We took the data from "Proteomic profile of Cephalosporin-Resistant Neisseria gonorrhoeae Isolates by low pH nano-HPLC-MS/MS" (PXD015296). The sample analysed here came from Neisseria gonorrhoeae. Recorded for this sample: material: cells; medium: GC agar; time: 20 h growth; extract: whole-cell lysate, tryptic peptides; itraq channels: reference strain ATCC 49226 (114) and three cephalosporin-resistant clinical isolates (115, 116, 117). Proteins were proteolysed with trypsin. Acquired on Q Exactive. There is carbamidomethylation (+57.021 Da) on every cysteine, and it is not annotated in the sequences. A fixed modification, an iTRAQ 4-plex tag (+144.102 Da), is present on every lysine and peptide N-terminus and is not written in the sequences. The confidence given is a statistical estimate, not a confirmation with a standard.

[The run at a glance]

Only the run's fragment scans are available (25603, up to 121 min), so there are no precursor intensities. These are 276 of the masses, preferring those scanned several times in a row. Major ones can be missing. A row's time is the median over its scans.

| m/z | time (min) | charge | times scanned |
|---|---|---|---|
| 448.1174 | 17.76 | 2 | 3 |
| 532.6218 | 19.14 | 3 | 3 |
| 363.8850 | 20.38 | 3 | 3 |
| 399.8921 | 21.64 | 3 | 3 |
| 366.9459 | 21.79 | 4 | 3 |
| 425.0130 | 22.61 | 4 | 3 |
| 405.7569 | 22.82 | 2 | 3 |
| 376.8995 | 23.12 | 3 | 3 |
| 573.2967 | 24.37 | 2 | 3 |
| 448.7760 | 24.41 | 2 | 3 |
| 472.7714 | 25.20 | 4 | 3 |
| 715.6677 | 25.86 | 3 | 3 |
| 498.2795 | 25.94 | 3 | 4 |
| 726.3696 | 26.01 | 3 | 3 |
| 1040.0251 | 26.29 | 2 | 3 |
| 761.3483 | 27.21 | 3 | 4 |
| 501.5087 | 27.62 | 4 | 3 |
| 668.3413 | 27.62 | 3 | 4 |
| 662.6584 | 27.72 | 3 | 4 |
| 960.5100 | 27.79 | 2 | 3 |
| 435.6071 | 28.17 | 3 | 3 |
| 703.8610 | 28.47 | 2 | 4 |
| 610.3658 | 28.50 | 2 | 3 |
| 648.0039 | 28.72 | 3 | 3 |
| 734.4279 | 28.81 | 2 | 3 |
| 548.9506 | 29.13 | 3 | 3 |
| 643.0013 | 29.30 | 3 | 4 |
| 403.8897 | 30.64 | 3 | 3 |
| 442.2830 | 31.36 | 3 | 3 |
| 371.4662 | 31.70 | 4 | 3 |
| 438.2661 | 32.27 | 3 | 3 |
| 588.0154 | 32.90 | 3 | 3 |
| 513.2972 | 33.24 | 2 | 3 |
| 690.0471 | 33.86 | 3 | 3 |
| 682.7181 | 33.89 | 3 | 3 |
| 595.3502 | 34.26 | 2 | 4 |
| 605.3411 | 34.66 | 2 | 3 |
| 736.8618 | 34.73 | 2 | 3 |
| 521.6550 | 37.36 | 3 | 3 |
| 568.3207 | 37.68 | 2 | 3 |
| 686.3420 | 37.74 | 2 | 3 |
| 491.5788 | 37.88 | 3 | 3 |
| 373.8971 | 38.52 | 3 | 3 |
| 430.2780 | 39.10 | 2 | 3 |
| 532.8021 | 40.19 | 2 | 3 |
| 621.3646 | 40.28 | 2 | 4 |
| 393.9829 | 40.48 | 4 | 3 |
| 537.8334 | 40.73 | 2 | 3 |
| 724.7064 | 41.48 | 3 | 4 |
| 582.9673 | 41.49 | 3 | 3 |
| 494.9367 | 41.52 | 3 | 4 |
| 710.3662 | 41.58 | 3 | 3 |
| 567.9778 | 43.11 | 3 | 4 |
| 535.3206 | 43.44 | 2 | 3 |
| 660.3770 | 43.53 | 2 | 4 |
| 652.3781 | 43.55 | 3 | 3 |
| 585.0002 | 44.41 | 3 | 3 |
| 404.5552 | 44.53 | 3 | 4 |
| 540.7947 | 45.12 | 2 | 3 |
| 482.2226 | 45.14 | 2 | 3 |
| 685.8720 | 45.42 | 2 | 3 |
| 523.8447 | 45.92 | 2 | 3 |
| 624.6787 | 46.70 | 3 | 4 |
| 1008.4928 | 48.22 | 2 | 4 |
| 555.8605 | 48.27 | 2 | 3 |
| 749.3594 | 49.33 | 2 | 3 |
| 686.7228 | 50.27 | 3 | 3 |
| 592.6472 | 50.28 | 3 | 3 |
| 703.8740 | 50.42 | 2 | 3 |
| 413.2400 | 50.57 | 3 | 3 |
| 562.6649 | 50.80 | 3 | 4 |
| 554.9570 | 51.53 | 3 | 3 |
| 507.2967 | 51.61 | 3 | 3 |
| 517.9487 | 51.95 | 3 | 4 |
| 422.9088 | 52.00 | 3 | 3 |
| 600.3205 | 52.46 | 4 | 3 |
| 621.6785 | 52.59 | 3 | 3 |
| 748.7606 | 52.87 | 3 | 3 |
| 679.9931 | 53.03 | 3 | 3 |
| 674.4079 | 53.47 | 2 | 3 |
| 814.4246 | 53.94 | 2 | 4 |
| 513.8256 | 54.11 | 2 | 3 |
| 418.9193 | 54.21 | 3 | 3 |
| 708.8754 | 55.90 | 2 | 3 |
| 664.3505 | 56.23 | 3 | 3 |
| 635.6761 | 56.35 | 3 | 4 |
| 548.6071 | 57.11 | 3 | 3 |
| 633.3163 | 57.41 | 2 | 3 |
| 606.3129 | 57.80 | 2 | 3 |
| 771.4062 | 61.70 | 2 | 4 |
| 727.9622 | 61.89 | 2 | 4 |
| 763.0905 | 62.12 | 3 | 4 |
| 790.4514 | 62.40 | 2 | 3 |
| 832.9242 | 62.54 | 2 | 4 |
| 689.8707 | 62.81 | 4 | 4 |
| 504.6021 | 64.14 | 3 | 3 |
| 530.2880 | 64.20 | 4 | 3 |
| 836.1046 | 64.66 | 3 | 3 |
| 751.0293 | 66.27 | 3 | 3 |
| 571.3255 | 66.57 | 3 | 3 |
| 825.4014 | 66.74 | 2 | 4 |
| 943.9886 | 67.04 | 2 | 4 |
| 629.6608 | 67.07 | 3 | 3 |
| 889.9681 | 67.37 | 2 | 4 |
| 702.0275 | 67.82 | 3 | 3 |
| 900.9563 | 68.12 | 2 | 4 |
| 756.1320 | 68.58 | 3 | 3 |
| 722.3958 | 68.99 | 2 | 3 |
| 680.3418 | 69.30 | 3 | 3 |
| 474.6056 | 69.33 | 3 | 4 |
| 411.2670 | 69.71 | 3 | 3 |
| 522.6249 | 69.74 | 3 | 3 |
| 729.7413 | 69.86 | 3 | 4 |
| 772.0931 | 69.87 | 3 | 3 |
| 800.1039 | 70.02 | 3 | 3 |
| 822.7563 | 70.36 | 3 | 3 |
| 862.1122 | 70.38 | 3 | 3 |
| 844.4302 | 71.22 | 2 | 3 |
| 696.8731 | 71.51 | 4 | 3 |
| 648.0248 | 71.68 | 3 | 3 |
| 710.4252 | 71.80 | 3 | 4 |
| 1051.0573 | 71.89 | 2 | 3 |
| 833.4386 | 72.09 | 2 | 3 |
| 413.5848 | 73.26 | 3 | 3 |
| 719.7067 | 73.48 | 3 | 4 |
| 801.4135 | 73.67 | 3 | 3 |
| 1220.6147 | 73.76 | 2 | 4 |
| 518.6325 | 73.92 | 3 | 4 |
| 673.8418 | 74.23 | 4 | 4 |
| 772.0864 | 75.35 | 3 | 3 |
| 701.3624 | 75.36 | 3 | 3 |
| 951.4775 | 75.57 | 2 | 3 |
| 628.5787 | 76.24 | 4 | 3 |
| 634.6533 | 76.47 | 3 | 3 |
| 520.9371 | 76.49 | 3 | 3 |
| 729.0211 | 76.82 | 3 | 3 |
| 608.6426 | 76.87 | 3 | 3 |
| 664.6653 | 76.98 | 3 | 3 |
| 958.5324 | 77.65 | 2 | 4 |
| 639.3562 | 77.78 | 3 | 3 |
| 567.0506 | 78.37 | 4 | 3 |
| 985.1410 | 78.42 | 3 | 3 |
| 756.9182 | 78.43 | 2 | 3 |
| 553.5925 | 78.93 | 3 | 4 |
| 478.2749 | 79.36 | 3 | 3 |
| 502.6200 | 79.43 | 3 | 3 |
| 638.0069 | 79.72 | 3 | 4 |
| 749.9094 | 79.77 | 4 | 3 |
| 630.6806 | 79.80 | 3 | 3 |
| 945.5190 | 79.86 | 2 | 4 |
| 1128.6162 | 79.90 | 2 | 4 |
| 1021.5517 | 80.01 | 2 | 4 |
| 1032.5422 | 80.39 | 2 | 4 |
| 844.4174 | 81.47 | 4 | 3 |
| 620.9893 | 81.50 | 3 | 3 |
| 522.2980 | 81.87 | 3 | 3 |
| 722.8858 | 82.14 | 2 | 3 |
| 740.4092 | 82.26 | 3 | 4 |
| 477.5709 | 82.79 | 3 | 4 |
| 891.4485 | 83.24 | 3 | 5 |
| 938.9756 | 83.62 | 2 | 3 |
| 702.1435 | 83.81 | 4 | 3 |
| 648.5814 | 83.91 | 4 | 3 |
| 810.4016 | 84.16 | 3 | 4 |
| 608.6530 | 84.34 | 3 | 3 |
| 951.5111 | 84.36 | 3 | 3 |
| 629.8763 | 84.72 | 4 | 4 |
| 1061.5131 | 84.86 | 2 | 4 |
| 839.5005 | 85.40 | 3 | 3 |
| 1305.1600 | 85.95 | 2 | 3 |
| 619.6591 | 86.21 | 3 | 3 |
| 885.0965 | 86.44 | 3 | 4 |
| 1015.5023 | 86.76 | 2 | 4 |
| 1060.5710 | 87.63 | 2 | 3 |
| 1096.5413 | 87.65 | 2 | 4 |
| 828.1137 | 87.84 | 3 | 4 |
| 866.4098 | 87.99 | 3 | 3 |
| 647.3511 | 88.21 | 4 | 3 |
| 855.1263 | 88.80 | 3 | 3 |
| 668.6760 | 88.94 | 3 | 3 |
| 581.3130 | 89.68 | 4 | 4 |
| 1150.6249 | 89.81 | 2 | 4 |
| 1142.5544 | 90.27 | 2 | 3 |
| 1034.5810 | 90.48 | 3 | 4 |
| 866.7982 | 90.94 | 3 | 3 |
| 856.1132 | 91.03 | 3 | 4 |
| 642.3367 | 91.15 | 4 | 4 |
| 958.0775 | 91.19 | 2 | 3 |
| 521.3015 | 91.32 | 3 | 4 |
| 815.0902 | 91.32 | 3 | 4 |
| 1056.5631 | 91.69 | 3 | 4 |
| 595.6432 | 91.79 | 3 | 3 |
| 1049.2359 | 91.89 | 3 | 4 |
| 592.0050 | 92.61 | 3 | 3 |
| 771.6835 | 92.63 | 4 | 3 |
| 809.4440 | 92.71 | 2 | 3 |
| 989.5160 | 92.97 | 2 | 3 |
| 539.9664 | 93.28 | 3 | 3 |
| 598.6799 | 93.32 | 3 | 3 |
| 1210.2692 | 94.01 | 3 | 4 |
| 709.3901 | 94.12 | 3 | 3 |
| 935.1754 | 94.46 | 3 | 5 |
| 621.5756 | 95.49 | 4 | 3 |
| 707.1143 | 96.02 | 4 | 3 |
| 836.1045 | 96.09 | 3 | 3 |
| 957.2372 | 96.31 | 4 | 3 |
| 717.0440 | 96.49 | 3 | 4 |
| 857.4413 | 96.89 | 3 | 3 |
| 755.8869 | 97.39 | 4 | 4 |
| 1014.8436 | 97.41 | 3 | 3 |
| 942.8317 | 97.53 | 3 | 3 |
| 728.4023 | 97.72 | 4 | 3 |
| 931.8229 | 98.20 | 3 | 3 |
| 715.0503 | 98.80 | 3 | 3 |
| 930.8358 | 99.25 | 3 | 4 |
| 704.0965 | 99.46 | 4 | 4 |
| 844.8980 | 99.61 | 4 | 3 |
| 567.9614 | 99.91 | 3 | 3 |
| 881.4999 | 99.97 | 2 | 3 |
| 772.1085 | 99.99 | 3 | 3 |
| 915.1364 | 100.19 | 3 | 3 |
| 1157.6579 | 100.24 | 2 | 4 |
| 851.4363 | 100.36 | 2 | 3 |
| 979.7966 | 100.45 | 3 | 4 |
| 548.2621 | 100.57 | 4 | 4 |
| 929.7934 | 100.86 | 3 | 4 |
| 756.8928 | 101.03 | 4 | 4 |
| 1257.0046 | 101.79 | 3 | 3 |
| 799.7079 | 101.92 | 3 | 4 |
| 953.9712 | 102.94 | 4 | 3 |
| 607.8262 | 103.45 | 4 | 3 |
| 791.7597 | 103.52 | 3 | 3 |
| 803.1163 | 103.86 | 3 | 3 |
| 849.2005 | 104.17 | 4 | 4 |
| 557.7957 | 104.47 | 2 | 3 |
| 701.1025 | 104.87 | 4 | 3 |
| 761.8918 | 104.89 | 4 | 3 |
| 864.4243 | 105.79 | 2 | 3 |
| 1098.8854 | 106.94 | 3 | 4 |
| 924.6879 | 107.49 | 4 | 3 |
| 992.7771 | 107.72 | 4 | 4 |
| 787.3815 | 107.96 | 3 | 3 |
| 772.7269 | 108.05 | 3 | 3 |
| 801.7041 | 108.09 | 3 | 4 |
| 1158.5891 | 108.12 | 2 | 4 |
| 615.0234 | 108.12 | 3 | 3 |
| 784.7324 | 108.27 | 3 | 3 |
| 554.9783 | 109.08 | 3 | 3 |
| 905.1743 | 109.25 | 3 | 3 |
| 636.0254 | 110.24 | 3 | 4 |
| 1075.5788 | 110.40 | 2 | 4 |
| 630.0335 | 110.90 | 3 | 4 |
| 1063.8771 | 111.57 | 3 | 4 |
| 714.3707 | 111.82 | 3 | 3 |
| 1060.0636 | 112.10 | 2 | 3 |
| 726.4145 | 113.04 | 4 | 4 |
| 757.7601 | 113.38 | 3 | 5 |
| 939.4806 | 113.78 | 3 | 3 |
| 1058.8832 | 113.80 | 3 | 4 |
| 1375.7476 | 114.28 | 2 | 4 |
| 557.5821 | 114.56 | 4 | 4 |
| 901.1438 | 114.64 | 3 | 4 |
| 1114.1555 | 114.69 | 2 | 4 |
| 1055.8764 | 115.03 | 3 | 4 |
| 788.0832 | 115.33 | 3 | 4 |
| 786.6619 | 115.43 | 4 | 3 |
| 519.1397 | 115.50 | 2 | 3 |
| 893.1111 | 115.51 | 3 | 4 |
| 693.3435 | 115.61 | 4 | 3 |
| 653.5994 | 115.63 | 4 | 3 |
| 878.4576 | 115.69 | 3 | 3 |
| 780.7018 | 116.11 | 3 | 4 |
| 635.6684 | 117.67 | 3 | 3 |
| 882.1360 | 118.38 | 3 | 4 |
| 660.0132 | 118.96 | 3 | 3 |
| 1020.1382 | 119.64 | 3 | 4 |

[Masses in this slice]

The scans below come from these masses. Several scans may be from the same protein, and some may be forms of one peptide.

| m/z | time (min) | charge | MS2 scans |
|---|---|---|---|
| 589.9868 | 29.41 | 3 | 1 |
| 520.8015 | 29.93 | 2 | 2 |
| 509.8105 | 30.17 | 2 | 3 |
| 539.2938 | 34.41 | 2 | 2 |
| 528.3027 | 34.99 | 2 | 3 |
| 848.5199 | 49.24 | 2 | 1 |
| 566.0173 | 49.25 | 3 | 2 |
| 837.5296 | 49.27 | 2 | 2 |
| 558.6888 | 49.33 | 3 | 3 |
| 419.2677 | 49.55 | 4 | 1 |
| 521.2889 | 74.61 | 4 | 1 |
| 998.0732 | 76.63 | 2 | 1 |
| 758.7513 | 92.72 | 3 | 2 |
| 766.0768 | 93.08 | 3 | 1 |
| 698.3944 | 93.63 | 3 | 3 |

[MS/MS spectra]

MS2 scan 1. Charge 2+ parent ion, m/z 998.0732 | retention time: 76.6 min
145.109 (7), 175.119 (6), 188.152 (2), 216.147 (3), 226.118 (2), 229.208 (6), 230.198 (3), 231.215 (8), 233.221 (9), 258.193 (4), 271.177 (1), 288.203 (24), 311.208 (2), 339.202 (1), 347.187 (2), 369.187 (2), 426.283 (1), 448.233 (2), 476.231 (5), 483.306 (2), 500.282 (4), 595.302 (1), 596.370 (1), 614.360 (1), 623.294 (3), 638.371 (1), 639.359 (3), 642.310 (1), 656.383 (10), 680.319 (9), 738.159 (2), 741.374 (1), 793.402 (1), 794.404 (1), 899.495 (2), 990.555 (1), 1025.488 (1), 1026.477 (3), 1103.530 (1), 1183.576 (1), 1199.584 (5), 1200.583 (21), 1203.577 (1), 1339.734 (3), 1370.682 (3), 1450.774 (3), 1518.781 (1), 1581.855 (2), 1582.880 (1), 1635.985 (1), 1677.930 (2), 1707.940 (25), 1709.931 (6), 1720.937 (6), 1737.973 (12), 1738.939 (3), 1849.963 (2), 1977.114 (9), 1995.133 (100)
Sequence: LPAGLSSEVLLDRPDIR
How sure: 99%
Other possibilities: -
Ion assignments: {"145.109": "cleaved tag", "175.119": "y1", "226.118": "int PAG", "230.198": "a1", "258.193": "b1", "271.177": "y2-17", "288.203": "y2", "339.202": "int PAGL", "369.187": "int DRP", "426.283": "b3", "483.306": "b4", "500.282": "y4", "638.371": "y5-18", "639.359": "y5-17", "656.383": "y5", "899.495": "b8", "1707.940": "b15", "1720.937": "y16-17", "1995.133": "p"}
Apparently also in the isolation window: AMEFGLPPTGGCGIGIDR (2+, m/z 996.49): b2 347.187, b3 476.231, b4 623.294, b5 680.319, b6 793.402, y12 1199.584

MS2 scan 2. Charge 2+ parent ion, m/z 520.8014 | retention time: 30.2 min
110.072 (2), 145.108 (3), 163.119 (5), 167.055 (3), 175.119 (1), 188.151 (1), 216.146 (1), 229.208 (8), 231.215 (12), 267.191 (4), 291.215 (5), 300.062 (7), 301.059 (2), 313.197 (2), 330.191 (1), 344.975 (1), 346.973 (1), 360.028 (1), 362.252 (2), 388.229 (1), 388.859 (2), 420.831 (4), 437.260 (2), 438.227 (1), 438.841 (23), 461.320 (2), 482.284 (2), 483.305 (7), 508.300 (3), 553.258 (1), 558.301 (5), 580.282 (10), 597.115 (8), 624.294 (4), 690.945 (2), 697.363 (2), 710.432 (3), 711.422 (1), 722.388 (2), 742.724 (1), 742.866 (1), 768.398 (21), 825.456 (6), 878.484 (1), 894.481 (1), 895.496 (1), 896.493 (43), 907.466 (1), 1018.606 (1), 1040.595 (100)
Sequence: ANLDVAK with a sodium ion in place of a proton (+21.982 Da) (unlocalised)
How sure: 40%
Other possibilities: -
Ion assignments: {"145.108": "cleaved tag", "188.151": "a1", "216.146": "b1", "291.215": "y1", "330.191": "b2", "362.252": "y2", "461.320": "y3", "580.282": "b4", "825.456": "y6", "1040.595": "p"}

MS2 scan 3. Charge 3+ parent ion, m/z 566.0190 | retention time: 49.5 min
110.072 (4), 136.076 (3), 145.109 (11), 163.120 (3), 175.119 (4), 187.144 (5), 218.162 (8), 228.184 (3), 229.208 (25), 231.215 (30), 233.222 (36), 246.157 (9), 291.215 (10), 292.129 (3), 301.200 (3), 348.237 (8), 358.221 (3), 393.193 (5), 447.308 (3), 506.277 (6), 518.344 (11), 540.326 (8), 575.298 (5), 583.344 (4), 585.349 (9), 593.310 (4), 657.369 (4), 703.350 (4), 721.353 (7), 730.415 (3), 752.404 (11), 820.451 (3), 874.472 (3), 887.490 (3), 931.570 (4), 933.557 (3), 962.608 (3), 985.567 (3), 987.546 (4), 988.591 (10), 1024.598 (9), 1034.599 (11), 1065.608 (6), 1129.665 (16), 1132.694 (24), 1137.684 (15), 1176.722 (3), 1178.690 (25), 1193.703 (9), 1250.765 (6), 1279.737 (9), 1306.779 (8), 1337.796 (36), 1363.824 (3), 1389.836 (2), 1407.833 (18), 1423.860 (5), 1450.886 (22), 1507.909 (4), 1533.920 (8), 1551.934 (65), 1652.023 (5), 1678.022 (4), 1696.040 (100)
Sequence: TISIIKPDAVGK plus a sodium ion in place of a proton (+21.982 Da), site not determined
How sure: 90%
Other possibilities: -
Ion assignments: {"145.109": "cleaved tag", "218.162": "a1", "246.157": "b1", "291.215": "y1", "348.237": "y2", "447.308": "y3", "518.344": "y4", "752.404": "y6", "1024.598": "y7", "1137.684": "y8", "1178.690": "b8", "1250.765": "y9", "1337.796": "y10", "1450.886": "y11", "1696.040": "p"}

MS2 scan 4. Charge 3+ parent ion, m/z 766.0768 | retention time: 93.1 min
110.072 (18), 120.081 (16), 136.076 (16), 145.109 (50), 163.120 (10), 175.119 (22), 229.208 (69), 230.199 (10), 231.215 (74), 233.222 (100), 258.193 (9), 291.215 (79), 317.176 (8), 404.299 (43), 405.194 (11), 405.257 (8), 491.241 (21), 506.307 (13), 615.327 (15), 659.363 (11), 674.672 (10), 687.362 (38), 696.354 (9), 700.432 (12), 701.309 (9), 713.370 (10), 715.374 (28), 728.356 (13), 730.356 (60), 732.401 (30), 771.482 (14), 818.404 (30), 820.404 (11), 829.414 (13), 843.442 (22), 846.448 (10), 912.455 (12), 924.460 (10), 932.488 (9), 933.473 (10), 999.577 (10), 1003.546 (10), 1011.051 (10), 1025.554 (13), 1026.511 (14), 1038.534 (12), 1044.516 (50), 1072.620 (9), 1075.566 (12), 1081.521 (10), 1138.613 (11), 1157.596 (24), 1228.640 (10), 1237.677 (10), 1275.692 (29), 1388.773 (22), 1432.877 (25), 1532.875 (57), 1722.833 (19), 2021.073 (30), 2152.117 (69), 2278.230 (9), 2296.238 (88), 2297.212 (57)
Sequence: MTGGPVMIQVLEGENAVLK with a sodium ion in place of a proton (+21.982 Da); the site is not settled
How sure: 90%
Other possibilities: -
Ion assignments: {"145.109": "cleaved tag", "291.215": "y1", "404.299": "y2", "491.241": "b4", "659.363": "a6", "687.362": "b6", "818.404": "b7", "1011.051": "y18^2", "1138.613": "y9", "1722.833": "b15", "2021.073": "y18", "2296.238": "p"}

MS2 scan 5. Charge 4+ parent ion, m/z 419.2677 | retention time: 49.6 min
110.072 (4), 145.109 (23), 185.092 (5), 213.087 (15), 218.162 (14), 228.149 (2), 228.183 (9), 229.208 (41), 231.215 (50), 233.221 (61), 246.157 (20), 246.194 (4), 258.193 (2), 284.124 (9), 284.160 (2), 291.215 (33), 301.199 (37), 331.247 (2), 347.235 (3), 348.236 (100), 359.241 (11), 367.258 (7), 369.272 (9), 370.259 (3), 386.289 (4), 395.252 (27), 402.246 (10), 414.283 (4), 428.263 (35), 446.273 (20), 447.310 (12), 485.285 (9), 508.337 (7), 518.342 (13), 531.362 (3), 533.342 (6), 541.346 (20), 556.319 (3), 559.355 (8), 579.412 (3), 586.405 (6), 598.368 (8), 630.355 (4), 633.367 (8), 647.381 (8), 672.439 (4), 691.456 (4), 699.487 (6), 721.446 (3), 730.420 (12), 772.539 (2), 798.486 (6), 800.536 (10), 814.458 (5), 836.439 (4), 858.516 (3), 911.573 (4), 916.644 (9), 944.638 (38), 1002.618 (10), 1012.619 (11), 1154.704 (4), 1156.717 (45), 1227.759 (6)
Compared with scan 3, this peptide measures about 21.99 Da lighter. Recurring here: that scan's b1, y1, y2 and y4. Shifted by that mass: scan 3's b8 to 1156.717, y6 to 730.420, y7 to 1002.618.
Sequence: TISIIKPDAVGK
How sure: 99%
Other possibilities: -
Ion assignments: {"145.109": "cleaved tag", "185.092": "int PD-28", "213.087": "int PD", "218.162": "a1", "246.157": "b1", "284.124": "int PDA", "291.215": "y1", "331.247": "a2", "348.236": "y2", "359.241": "b2", "370.259": "int KP", "386.289": "int IK", "428.263": "b3-18", "446.273": "b3", "485.285": "int KPD", "518.342": "y4", "531.362": "a4", "541.346": "b4-18", "556.319": "int KPDA", "559.355": "b4", "586.405": "int SIIK", "598.368": "int IKPD", "633.367": "y5", "672.439": "b5", "730.420": "y6", "916.644": "a6", "944.638": "b6", "1002.618": "y7", "1156.717": "b8", "1227.759": "b9"}
Apparently also in the isolation window: IHIVNLEK (3+, m/z 418.60): b2 395.252, b3 508.337, y3 533.342, y4 647.381, b5 721.446

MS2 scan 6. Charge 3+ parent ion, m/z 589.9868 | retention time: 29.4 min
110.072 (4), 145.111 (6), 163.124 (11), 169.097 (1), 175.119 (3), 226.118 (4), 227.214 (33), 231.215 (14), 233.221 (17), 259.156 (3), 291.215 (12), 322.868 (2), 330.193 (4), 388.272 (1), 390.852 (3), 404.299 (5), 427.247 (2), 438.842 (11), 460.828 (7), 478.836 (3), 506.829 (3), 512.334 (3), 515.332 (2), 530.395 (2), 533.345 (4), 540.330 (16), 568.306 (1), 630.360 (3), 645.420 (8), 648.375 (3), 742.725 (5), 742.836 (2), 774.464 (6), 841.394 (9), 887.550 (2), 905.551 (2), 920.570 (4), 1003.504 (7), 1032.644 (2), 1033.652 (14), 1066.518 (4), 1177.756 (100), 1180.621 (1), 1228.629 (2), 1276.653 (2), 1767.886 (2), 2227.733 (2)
Sequence: unknown

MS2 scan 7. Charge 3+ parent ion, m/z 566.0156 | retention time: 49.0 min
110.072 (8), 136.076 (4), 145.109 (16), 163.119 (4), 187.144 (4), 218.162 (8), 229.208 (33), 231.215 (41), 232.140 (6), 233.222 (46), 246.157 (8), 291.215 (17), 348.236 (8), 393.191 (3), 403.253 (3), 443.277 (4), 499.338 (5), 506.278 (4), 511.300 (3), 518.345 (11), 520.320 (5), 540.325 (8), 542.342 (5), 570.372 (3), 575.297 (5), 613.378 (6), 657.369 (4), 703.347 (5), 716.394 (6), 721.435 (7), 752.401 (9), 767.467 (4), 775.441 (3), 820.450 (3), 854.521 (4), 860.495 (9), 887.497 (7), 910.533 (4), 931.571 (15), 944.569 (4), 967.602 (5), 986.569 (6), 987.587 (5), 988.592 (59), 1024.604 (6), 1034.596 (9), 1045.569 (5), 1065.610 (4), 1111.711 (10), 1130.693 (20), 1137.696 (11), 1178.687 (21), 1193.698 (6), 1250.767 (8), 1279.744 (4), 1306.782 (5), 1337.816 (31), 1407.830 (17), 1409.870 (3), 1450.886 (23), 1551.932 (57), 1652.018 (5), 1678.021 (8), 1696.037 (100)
Same precursor as scan 3. The peaks in common include scan 3's y2, y4, y6, y7, y8, y9, y10 and y11.
Sequence: TISIIKPDAVGK and a sodium ion in place of a proton (+21.982 Da), position not fixed by the fragments
How sure: 90%
Other possibilities: -
Ion assignments: {"145.109": "cleaved tag", "218.162": "a1", "246.157": "b1", "291.215": "y1", "348.236": "y2", "518.345": "y4", "752.401": "y6", "1024.604": "y7", "1137.696": "y8", "1178.687": "b8", "1250.767": "y9", "1337.816": "y10", "1450.886": "y11", "1696.037": "p"}

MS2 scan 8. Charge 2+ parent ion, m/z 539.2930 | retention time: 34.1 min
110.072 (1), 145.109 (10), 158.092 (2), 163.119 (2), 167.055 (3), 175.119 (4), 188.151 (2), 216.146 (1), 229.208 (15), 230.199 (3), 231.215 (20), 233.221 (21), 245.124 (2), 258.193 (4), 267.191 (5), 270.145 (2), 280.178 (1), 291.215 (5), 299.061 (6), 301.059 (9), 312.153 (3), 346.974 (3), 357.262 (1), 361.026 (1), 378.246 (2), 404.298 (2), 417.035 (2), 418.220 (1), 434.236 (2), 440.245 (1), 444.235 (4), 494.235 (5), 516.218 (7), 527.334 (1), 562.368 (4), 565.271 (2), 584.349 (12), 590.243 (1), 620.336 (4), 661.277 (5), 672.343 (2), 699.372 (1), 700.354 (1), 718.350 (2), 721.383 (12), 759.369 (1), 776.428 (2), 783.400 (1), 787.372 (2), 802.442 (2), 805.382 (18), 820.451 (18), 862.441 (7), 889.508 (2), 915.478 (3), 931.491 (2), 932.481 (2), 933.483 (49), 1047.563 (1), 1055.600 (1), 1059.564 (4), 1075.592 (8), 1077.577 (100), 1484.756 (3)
Sequence: AYDALSK plus a sodium ion in place of a proton (+21.982 Da), site not determined
How sure: 40%
Other possibilities: -
Ion assignments: {"145.109": "cleaved tag", "188.151": "a1", "216.146": "b1", "291.215": "y1", "378.246": "y2", "516.218": "b3", "562.368": "y4", "699.372": "y5", "787.372": "b6", "862.441": "y6", "1077.577": "p"}

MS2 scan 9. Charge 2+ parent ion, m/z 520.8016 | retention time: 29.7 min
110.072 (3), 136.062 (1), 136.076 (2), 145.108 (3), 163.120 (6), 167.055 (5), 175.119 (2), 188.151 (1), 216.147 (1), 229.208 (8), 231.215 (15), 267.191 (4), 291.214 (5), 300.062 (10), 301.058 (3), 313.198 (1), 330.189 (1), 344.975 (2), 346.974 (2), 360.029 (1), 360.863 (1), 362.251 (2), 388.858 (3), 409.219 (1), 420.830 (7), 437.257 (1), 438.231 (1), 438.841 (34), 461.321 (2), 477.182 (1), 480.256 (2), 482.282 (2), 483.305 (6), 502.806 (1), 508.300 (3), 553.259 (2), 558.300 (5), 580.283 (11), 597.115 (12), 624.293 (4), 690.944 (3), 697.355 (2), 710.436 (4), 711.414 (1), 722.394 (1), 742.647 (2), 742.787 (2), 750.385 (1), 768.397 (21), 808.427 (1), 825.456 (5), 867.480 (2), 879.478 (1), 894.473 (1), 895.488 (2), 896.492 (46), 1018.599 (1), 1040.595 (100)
Sequence: ANLDVAK and a sodium ion in place of a proton (+21.982 Da), position not fixed by the fragments
How sure: 40%
Other possibilities: -
Ion assignments: {"145.108": "cleaved tag", "188.151": "a1", "216.147": "b1", "291.214": "y1", "330.189": "b2", "362.251": "y2", "461.321": "y3", "580.283": "b4", "711.414": "y5", "722.394": "a6", "750.385": "b6", "808.427": "y6-17", "825.456": "y6", "1040.595": "p"}

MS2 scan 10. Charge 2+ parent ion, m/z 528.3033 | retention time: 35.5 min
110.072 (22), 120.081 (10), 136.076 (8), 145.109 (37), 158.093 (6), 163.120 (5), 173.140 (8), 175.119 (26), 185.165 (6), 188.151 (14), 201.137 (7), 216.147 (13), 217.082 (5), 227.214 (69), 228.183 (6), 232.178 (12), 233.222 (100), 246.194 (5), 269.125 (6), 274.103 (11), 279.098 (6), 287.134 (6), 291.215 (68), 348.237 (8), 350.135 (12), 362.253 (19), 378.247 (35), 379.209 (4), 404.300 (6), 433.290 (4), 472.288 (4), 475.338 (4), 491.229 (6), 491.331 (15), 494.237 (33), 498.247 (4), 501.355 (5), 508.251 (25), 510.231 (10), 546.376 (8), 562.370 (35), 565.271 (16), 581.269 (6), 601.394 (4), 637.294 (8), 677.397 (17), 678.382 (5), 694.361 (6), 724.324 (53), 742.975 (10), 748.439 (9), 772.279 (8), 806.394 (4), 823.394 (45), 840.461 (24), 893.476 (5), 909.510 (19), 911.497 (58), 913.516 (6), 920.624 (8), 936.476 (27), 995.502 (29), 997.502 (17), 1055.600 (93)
Sequence: AYDALSK
How sure: 99%
Other possibilities: -
Ion assignments: {"136.076": "immonium Y", "145.109": "cleaved tag", "188.151": "a1", "216.147": "b1", "291.215": "y1", "350.135": "int YDA", "378.247": "y2", "379.209": "b2", "491.331": "y3", "494.237": "b3", "562.370": "y4", "565.271": "b4", "677.397": "y5", "840.461": "y6", "1055.600": "p"}

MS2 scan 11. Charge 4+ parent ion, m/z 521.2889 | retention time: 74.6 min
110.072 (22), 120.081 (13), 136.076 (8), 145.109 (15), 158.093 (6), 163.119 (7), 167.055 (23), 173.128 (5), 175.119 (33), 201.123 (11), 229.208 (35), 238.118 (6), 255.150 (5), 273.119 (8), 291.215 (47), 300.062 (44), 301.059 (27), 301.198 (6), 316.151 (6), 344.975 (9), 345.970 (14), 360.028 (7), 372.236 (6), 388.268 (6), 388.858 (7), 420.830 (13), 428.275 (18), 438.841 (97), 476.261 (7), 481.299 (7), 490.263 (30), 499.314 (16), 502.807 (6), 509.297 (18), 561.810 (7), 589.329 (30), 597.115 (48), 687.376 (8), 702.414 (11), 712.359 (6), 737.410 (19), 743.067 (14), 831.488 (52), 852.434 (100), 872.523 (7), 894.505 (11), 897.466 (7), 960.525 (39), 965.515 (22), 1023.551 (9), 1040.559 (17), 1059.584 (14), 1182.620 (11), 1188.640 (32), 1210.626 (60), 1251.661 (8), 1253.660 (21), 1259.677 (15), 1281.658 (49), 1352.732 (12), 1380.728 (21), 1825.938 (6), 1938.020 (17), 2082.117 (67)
Sequence: none found

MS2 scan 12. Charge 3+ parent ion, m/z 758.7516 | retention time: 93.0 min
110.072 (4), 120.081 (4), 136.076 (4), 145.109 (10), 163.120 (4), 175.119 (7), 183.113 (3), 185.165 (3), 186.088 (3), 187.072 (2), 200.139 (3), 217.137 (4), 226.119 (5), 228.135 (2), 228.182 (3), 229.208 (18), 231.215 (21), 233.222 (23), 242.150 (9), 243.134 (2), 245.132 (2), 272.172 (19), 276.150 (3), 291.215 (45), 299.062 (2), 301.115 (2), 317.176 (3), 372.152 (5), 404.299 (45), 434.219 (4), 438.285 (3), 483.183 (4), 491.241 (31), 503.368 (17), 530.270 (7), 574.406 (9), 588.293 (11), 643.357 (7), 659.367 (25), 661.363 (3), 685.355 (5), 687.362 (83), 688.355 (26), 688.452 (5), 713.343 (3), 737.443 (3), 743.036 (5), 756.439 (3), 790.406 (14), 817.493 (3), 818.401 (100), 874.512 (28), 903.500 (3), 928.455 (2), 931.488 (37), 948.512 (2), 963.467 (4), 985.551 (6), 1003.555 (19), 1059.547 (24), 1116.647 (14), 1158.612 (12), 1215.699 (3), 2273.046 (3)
Against scan 4, this peptide measures about 21.98 Da lighter. Recurring here: that scan's b4, b6, b7, y1 and y2. Moved by the same mass: that scan's y9 to 1116.647.
Sequence: MTGGPVMIQVLEGENAVLK
How sure: 99%
Other possibilities: -
Ion assignments: {"145.109": "cleaved tag", "186.088": "int NA", "187.072": "int EG", "200.139": "int QV-28", "217.137": "int MI-28", "228.135": "int QV", "242.150": "int IQ", "243.134": "int LE", "245.132": "int MI", "276.150": "b1", "291.215": "y1", "301.115": "int GEN", "372.152": "int GENA", "404.299": "y2", "434.219": "b3", "491.241": "b4", "503.368": "y3", "574.406": "y4", "588.293": "b5", "659.367": "a6", "687.362": "b6", "688.452": "y5", "790.406": "a7", "817.493": "y6", "818.401": "b7", "874.512": "y7", "931.488": "b8", "985.551": "y8-18", "1003.555": "y8", "1059.547": "b9", "1116.647": "y9", "1158.612": "b10", "1215.699": "y10"}

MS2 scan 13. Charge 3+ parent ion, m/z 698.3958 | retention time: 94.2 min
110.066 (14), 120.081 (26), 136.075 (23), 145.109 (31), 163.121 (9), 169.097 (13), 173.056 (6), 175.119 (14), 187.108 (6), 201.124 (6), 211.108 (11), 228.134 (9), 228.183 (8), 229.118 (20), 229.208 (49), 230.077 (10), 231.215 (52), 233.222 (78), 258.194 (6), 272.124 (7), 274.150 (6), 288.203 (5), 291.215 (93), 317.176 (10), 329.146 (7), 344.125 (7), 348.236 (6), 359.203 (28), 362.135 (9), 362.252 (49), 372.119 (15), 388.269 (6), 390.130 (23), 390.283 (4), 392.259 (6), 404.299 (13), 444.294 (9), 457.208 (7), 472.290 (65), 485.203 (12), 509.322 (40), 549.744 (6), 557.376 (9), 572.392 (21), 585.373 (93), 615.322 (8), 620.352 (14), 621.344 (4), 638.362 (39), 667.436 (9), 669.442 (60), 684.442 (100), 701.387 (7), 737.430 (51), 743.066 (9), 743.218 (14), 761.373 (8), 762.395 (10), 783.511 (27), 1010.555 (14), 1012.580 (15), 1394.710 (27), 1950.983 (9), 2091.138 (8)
Sequence: unidentified

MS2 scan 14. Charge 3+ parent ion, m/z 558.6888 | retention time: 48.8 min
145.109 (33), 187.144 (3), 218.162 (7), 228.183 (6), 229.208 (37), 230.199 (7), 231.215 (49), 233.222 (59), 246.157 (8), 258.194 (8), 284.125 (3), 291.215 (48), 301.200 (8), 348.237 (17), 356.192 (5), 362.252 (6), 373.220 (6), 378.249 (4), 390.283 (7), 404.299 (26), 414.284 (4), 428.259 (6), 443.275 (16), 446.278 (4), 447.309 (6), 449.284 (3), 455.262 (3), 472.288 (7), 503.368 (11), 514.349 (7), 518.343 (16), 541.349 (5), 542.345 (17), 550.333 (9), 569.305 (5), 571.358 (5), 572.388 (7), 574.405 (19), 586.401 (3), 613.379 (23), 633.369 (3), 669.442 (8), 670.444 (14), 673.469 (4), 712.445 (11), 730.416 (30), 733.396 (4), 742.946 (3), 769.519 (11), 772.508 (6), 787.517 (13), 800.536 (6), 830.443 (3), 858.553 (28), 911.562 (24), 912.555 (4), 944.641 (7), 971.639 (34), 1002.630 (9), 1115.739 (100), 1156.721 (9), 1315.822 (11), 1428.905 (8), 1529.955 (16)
Same neutral mass as scan 5, at another charge. Shared peaks include that scan's b3, b6, b8, y1, y2, y4, y5 and y6.
Sequence: TISIIKPDAVGK
How sure: 99%
Other possibilities: -
Ion assignments: {"145.109": "cleaved tag", "218.162": "a1", "246.157": "b1", "284.125": "int PDA", "291.215": "y1", "348.237": "y2", "428.259": "b3-18", "446.278": "b3", "447.309": "y3", "518.343": "y4", "541.349": "b4-18", "586.401": "int SIIK", "633.369": "y5", "730.416": "y6", "944.641": "b6", "1156.721": "b8", "1315.822": "y10", "1428.905": "y11"}
Apparently also in the isolation window: LAGGVAVIK (2+, m/z 558.37): y2 404.299, b4 443.275, y3 503.368, b5 542.345, y4 574.405, b6 613.379, b7 712.445, y7 787.517, y8 858.553

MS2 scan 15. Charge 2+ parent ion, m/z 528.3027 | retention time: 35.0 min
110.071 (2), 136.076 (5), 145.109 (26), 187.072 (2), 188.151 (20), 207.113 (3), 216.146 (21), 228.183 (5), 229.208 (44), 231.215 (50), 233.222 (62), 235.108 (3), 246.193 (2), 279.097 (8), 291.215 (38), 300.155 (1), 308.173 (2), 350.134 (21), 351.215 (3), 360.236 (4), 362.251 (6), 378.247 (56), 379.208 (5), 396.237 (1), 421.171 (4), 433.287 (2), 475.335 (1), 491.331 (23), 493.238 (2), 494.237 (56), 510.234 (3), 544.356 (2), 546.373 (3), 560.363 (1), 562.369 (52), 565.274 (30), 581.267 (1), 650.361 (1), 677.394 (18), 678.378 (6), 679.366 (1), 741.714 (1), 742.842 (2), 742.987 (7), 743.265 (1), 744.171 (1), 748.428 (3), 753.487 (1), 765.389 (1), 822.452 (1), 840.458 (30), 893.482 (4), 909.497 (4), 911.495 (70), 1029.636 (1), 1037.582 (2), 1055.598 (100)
The same precursor as scan 10. Shared peaks include scan 10's b3, b4, y1, y2, y3, y4, y5 and y6.
Sequence: AYDALSK
How sure: 99%
Other possibilities: -
Ion assignments: {"136.076": "immonium Y", "145.109": "cleaved tag", "187.072": "int DA", "188.151": "a1", "216.146": "b1", "279.097": "int YD", "291.215": "y1", "300.155": "int DAL", "350.134": "int YDA", "351.215": "a2", "360.236": "y2-18", "378.247": "y2", "379.208": "b2", "491.331": "y3", "494.237": "b3", "544.356": "y4-18", "562.369": "y4", "565.274": "b4", "677.394": "y5", "765.389": "b6", "822.452": "y6-18", "840.458": "y6", "1055.598": "p"}

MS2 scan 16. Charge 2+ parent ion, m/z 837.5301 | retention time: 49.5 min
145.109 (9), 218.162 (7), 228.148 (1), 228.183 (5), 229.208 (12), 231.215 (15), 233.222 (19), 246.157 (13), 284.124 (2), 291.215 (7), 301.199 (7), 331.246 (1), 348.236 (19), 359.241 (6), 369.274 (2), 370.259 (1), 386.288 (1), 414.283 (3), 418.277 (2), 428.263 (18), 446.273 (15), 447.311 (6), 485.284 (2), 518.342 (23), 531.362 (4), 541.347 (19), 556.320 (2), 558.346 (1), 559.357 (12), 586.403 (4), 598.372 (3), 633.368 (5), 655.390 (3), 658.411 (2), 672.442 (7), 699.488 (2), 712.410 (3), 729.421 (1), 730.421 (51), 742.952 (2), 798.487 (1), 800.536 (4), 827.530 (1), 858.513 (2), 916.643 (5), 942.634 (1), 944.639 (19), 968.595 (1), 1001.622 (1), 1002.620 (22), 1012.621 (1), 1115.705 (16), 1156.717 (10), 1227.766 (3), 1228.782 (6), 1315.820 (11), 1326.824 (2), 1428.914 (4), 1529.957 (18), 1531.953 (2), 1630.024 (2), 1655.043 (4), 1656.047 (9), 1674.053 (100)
Same neutral mass as scan 14, at another charge. The peaks in common include scan 14's b8, y1, y2, y4, y5, y6, y10 and y11.
Sequence: TISIIKPDAVGK
How sure: 99%
Other possibilities: -
Ion assignments: {"145.109": "cleaved tag", "218.162": "a1", "246.157": "b1", "284.124": "int PDA", "291.215": "y1", "331.246": "a2", "348.236": "y2", "359.241": "b2", "370.259": "int KP", "386.288": "int IK", "418.277": "a3", "428.263": "b3-18", "446.273": "b3", "485.284": "int KPD", "518.342": "y4", "531.362": "a4", "541.347": "b4-18", "556.320": "int KPDA", "559.357": "b4", "586.403": "int SIIK", "598.372": "int IKPD", "633.368": "y5", "658.411": "y10^2", "672.442": "b5", "712.410": "y6-18", "730.421": "y6", "916.643": "a6", "944.639": "b6", "1002.620": "y7", "1115.705": "y8", "1156.717": "b8", "1227.766": "b9", "1228.782": "y9", "1315.820": "y10", "1326.824": "b10", "1428.914": "y11", "1674.053": "p"}

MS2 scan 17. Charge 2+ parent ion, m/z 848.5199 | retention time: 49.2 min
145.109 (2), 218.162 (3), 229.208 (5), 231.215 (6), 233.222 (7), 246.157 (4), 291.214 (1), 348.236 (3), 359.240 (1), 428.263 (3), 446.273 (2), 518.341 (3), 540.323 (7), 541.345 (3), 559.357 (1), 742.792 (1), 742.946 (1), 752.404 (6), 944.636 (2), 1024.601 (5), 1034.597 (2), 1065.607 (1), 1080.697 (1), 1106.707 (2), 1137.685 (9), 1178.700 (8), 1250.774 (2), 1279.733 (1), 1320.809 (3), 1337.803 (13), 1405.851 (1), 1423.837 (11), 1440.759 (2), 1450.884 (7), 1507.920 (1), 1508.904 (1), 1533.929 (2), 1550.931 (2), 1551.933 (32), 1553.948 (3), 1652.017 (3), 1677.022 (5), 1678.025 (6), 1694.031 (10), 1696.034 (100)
The same neutral mass as scan 7, at another charge and at about the same time. Shared peaks include scan 7's y2, y4, y6, y7, y8, y9, y10 and y11.
Sequence: TISIIKPDAVGK + a sodium ion in place of a proton (+21.982 Da) (site open)
How sure: 90%
Other possibilities: -
Ion assignments: {"145.109": "cleaved tag", "218.162": "a1", "246.157": "b1", "291.214": "y1", "348.236": "y2", "359.240": "b2", "428.263": "b3-18", "446.273": "b3", "518.341": "y4", "541.345": "b4-18", "559.357": "b4", "752.404": "y6", "944.636": "b6", "1024.601": "y7", "1137.685": "y8", "1178.700": "b8", "1250.774": "y9", "1337.803": "y10", "1450.884": "y11", "1696.034": "p"}

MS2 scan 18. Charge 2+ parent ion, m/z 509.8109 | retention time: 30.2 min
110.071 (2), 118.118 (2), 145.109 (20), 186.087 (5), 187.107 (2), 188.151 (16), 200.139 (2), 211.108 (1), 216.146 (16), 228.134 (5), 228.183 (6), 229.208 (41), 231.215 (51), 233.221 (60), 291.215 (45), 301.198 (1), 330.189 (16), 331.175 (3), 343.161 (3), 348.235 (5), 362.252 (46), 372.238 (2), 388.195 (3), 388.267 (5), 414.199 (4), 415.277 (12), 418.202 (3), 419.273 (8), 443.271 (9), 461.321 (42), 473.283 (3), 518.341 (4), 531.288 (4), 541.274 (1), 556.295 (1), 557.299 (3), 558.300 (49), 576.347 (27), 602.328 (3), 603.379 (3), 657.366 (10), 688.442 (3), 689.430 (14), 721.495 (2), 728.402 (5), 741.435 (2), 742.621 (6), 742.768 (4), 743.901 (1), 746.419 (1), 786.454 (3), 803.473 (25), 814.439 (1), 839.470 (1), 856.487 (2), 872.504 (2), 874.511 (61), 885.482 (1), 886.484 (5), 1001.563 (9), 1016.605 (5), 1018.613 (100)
Sequence: ANLDVAK
How sure: 99%
Other possibilities: -
Ion assignments: {"145.109": "cleaved tag", "188.151": "a1", "200.139": "int NL-28", "216.146": "b1", "228.134": "int NL", "291.215": "y1", "330.189": "b2", "343.161": "int NLD", "362.252": "y2", "415.277": "a3", "443.271": "b3", "461.321": "y3", "541.274": "b4-17", "558.300": "b4", "576.347": "y4", "657.366": "b5", "689.430": "y5", "728.402": "b6", "786.454": "y6-17", "803.473": "y6", "1018.613": "p"}

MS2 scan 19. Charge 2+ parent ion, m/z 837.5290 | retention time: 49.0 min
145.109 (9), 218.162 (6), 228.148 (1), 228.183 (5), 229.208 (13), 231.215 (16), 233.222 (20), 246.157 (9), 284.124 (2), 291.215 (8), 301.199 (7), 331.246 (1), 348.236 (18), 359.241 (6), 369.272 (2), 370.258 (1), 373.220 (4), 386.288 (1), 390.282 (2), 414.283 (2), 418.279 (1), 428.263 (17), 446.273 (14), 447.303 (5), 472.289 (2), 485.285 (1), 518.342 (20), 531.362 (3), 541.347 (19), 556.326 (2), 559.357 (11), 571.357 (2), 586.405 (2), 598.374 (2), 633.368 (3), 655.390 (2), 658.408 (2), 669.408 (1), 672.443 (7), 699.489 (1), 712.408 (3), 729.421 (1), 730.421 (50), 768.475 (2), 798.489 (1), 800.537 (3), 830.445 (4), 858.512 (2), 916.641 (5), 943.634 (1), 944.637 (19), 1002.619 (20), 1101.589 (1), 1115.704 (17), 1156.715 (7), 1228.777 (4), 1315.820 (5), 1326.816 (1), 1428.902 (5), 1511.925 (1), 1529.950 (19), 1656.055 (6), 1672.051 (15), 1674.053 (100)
Same neutral mass as scan 14, in a different charge state and at about the same time. Shared peaks include scan 14's y1, y2, y3, y4, y5, y6, y10 and y11.
Sequence: TISIIKPDAVGK
How sure: 99%
Other possibilities: -
Ion assignments: {"145.109": "cleaved tag", "218.162": "a1", "246.157": "b1", "284.124": "int PDA", "291.215": "y1", "331.246": "a2", "348.236": "y2", "359.241": "b2", "370.258": "int KP", "386.288": "int IK", "418.279": "a3", "428.263": "b3-18", "446.273": "b3", "447.303": "y3", "485.285": "int KPD", "518.342": "y4", "531.362": "a4", "541.347": "b4-18", "559.357": "b4", "586.405": "int SIIK", "633.368": "y5", "658.408": "y10^2", "672.443": "b5", "712.408": "y6-18", "730.421": "y6", "916.641": "a6", "944.637": "b6", "1002.619": "y7", "1115.704": "y8", "1156.715": "b8", "1228.777": "y9", "1315.820": "y10", "1326.816": "b10", "1428.902": "y11", "1674.053": "p"}

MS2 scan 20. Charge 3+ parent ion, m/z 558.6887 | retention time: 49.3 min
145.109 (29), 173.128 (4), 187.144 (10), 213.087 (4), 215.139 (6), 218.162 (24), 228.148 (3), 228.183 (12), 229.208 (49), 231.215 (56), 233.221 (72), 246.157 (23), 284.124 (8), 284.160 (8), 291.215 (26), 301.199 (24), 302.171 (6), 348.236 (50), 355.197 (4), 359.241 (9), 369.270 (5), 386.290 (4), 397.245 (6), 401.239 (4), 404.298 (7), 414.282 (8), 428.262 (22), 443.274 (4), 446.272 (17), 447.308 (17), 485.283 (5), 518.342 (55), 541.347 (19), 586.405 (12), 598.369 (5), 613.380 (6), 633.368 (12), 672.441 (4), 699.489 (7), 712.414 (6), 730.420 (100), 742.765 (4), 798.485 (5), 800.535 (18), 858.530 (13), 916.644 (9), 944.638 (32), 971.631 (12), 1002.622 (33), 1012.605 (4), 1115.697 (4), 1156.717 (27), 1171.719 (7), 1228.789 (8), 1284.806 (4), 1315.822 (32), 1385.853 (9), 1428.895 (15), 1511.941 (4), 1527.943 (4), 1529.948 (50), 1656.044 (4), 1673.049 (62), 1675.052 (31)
Same precursor as scan 14. Recurring here: scan 14's y1, y2, y3, y4, y5, y6, y10 and y11.
Sequence: TISIIKPDAVGK
How sure: 99%
Other possibilities: -
Ion assignments: {"145.109": "cleaved tag", "213.087": "int PD", "218.162": "a1", "246.157": "b1", "284.124": "int PDA", "291.215": "y1", "348.236": "y2", "359.241": "b2", "386.290": "int IK", "428.262": "b3-18", "446.272": "b3", "447.308": "y3", "485.283": "int KPD", "518.342": "y4", "541.347": "b4-18", "586.405": "int SIIK", "598.369": "int IKPD", "633.368": "y5", "672.441": "b5", "712.414": "y6-18", "730.420": "y6", "916.644": "a6", "944.638": "b6", "1002.622": "y7", "1115.697": "y8", "1156.717": "b8", "1228.789": "y9", "1315.822": "y10", "1428.895": "y11"}

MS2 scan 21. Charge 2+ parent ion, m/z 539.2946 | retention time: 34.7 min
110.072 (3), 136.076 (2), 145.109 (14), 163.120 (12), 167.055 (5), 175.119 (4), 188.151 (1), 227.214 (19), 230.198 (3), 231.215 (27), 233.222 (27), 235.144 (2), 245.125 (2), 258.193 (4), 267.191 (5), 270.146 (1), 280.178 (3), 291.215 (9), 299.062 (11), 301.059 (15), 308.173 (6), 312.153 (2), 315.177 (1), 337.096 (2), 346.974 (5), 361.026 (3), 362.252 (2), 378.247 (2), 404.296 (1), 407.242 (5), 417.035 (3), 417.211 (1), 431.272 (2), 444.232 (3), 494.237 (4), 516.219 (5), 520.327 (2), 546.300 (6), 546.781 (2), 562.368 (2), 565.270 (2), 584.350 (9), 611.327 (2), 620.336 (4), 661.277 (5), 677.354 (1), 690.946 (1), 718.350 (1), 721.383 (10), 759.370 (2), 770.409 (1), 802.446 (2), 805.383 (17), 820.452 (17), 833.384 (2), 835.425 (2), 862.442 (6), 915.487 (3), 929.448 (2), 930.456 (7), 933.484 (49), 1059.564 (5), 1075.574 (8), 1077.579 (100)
Sequence: AYDALSK and a sodium ion in place of a proton (+21.982 Da), position not fixed by the fragments
How sure: 40%
Other possibilities: -
Ion assignments: {"136.076": "immonium Y", "145.109": "cleaved tag", "188.151": "a1", "291.215": "y1", "378.247": "y2", "516.219": "b3", "562.368": "y4", "862.442": "y6", "1077.579": "p"}

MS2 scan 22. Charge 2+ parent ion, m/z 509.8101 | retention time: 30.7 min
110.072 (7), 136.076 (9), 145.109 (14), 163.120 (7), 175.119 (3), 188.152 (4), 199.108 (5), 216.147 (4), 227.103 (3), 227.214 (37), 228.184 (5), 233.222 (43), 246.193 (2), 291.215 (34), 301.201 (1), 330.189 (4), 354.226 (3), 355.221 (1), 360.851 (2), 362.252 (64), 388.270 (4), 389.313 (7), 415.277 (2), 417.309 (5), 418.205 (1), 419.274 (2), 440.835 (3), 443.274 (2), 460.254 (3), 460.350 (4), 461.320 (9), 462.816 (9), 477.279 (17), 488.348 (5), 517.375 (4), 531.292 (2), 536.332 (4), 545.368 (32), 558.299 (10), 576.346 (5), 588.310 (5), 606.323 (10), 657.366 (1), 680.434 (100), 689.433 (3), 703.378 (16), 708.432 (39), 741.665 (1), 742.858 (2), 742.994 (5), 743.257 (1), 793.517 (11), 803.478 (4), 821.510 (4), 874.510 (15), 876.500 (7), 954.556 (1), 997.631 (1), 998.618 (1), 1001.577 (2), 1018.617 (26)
Same precursor as scan 18. Recurring here: scan 18's b4, b5, y1, y2, y3, y4, y5 and y6.
Sequence: ANLDVAK
How sure: 99%
Other possibilities: -
Ion assignments: {"145.109": "cleaved tag", "188.152": "a1", "216.147": "b1", "291.215": "y1", "330.189": "b2", "362.252": "y2", "415.277": "a3", "443.274": "b3", "461.320": "y3", "558.299": "b4", "576.346": "y4", "657.366": "b5", "689.433": "y5", "803.478": "y6", "1018.617": "p"}
Apparently also in the isolation window: KAGYLPEDAK (3+, m/z 508.63): y3 477.279, b3 545.368, y4 606.323, y5 703.378, b4 708.432, b5 821.510

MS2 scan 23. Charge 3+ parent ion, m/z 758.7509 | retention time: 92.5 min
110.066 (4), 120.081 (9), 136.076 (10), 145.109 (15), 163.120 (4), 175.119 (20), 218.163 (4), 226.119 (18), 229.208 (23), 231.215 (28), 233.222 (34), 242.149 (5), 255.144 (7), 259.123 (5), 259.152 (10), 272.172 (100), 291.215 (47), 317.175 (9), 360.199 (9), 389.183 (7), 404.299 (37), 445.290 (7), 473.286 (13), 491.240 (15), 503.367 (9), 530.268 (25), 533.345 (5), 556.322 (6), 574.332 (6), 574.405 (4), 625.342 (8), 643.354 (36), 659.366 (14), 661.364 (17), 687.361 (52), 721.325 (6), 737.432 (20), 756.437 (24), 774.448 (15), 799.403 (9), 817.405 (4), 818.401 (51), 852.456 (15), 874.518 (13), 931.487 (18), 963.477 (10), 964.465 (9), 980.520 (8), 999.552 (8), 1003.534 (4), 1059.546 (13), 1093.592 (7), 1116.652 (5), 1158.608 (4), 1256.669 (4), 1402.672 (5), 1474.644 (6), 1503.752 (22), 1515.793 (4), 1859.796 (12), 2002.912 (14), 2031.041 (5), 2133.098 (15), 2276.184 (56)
Same precursor as scan 12. Recurring here: that scan's b8, b9, b10, y1, y2, y3, y4 and y7.
Sequence: MTGGPVMIQVLEGENAVLK
How sure: 99%
Other possibilities: -
Ion assignments: {"145.109": "cleaved tag", "291.215": "y1", "404.299": "y2", "491.240": "b4", "503.367": "y3", "574.405": "y4", "659.366": "a6", "687.361": "b6", "818.401": "b7", "874.518": "y7", "931.487": "b8", "1059.546": "b9", "1158.608": "b10"}

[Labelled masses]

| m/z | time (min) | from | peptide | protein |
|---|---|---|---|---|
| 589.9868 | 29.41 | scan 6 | unknown | - |
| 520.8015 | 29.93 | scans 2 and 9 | ANLDVAK and a sodium ion in place of a proton (+21.982 Da), position not fixed by the fragments (only a guess) | mtrE, if the peptide is right |
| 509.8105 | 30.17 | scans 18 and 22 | ANLDVAK | mtrE |
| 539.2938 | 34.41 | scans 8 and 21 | AYDALSK with a sodium ion in place of a proton (+21.982 Da) (unlocalised) (only a guess) | mtrE, if the peptide is right |
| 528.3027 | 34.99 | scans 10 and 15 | AYDALSK | mtrE |
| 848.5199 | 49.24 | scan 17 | TISIIKPDAVGK, carrying a sodium ion in place of a proton (+21.982 Da) at an undetermined site | ndk |
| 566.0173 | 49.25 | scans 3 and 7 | TISIIKPDAVGK, carrying a sodium ion in place of a proton (+21.982 Da) at an undetermined site | ndk |
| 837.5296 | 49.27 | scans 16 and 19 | TISIIKPDAVGK | ndk |
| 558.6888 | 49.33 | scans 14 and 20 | TISIIKPDAVGK | ndk |
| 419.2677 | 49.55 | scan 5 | TISIIKPDAVGK | ndk |
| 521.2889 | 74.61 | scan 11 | unknown | - |
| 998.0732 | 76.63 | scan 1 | LPAGLSSEVLLDRPDIR | mtrE |
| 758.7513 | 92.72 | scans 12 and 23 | MTGGPVMIQVLEGENAVLK | ndk |
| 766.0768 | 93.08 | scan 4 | MTGGPVMIQVLEGENAVLK + a sodium ion in place of a proton (+21.982 Da) (site open) | ndk |
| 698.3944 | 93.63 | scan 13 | unknown | - |

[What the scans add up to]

- Scans 1, 10, 15, 18 and 22: 3 peptides of Outer membrane efflux protein (mtrE, A0AB74EBB6). These scans cover residues 269-285, 351-357 and 391-397 of its 467 residues. Scans 2, 8, 9 and 21 may belong here too.
- Scans 3, 4, 5, 7, 12, 14, 16, 17, 19, 20 and 23: 2 peptides of Nucleoside diphosphate kinase (ndk, B4RMG0). These scans cover residues 6-17 and 67-85 of its 141 residues.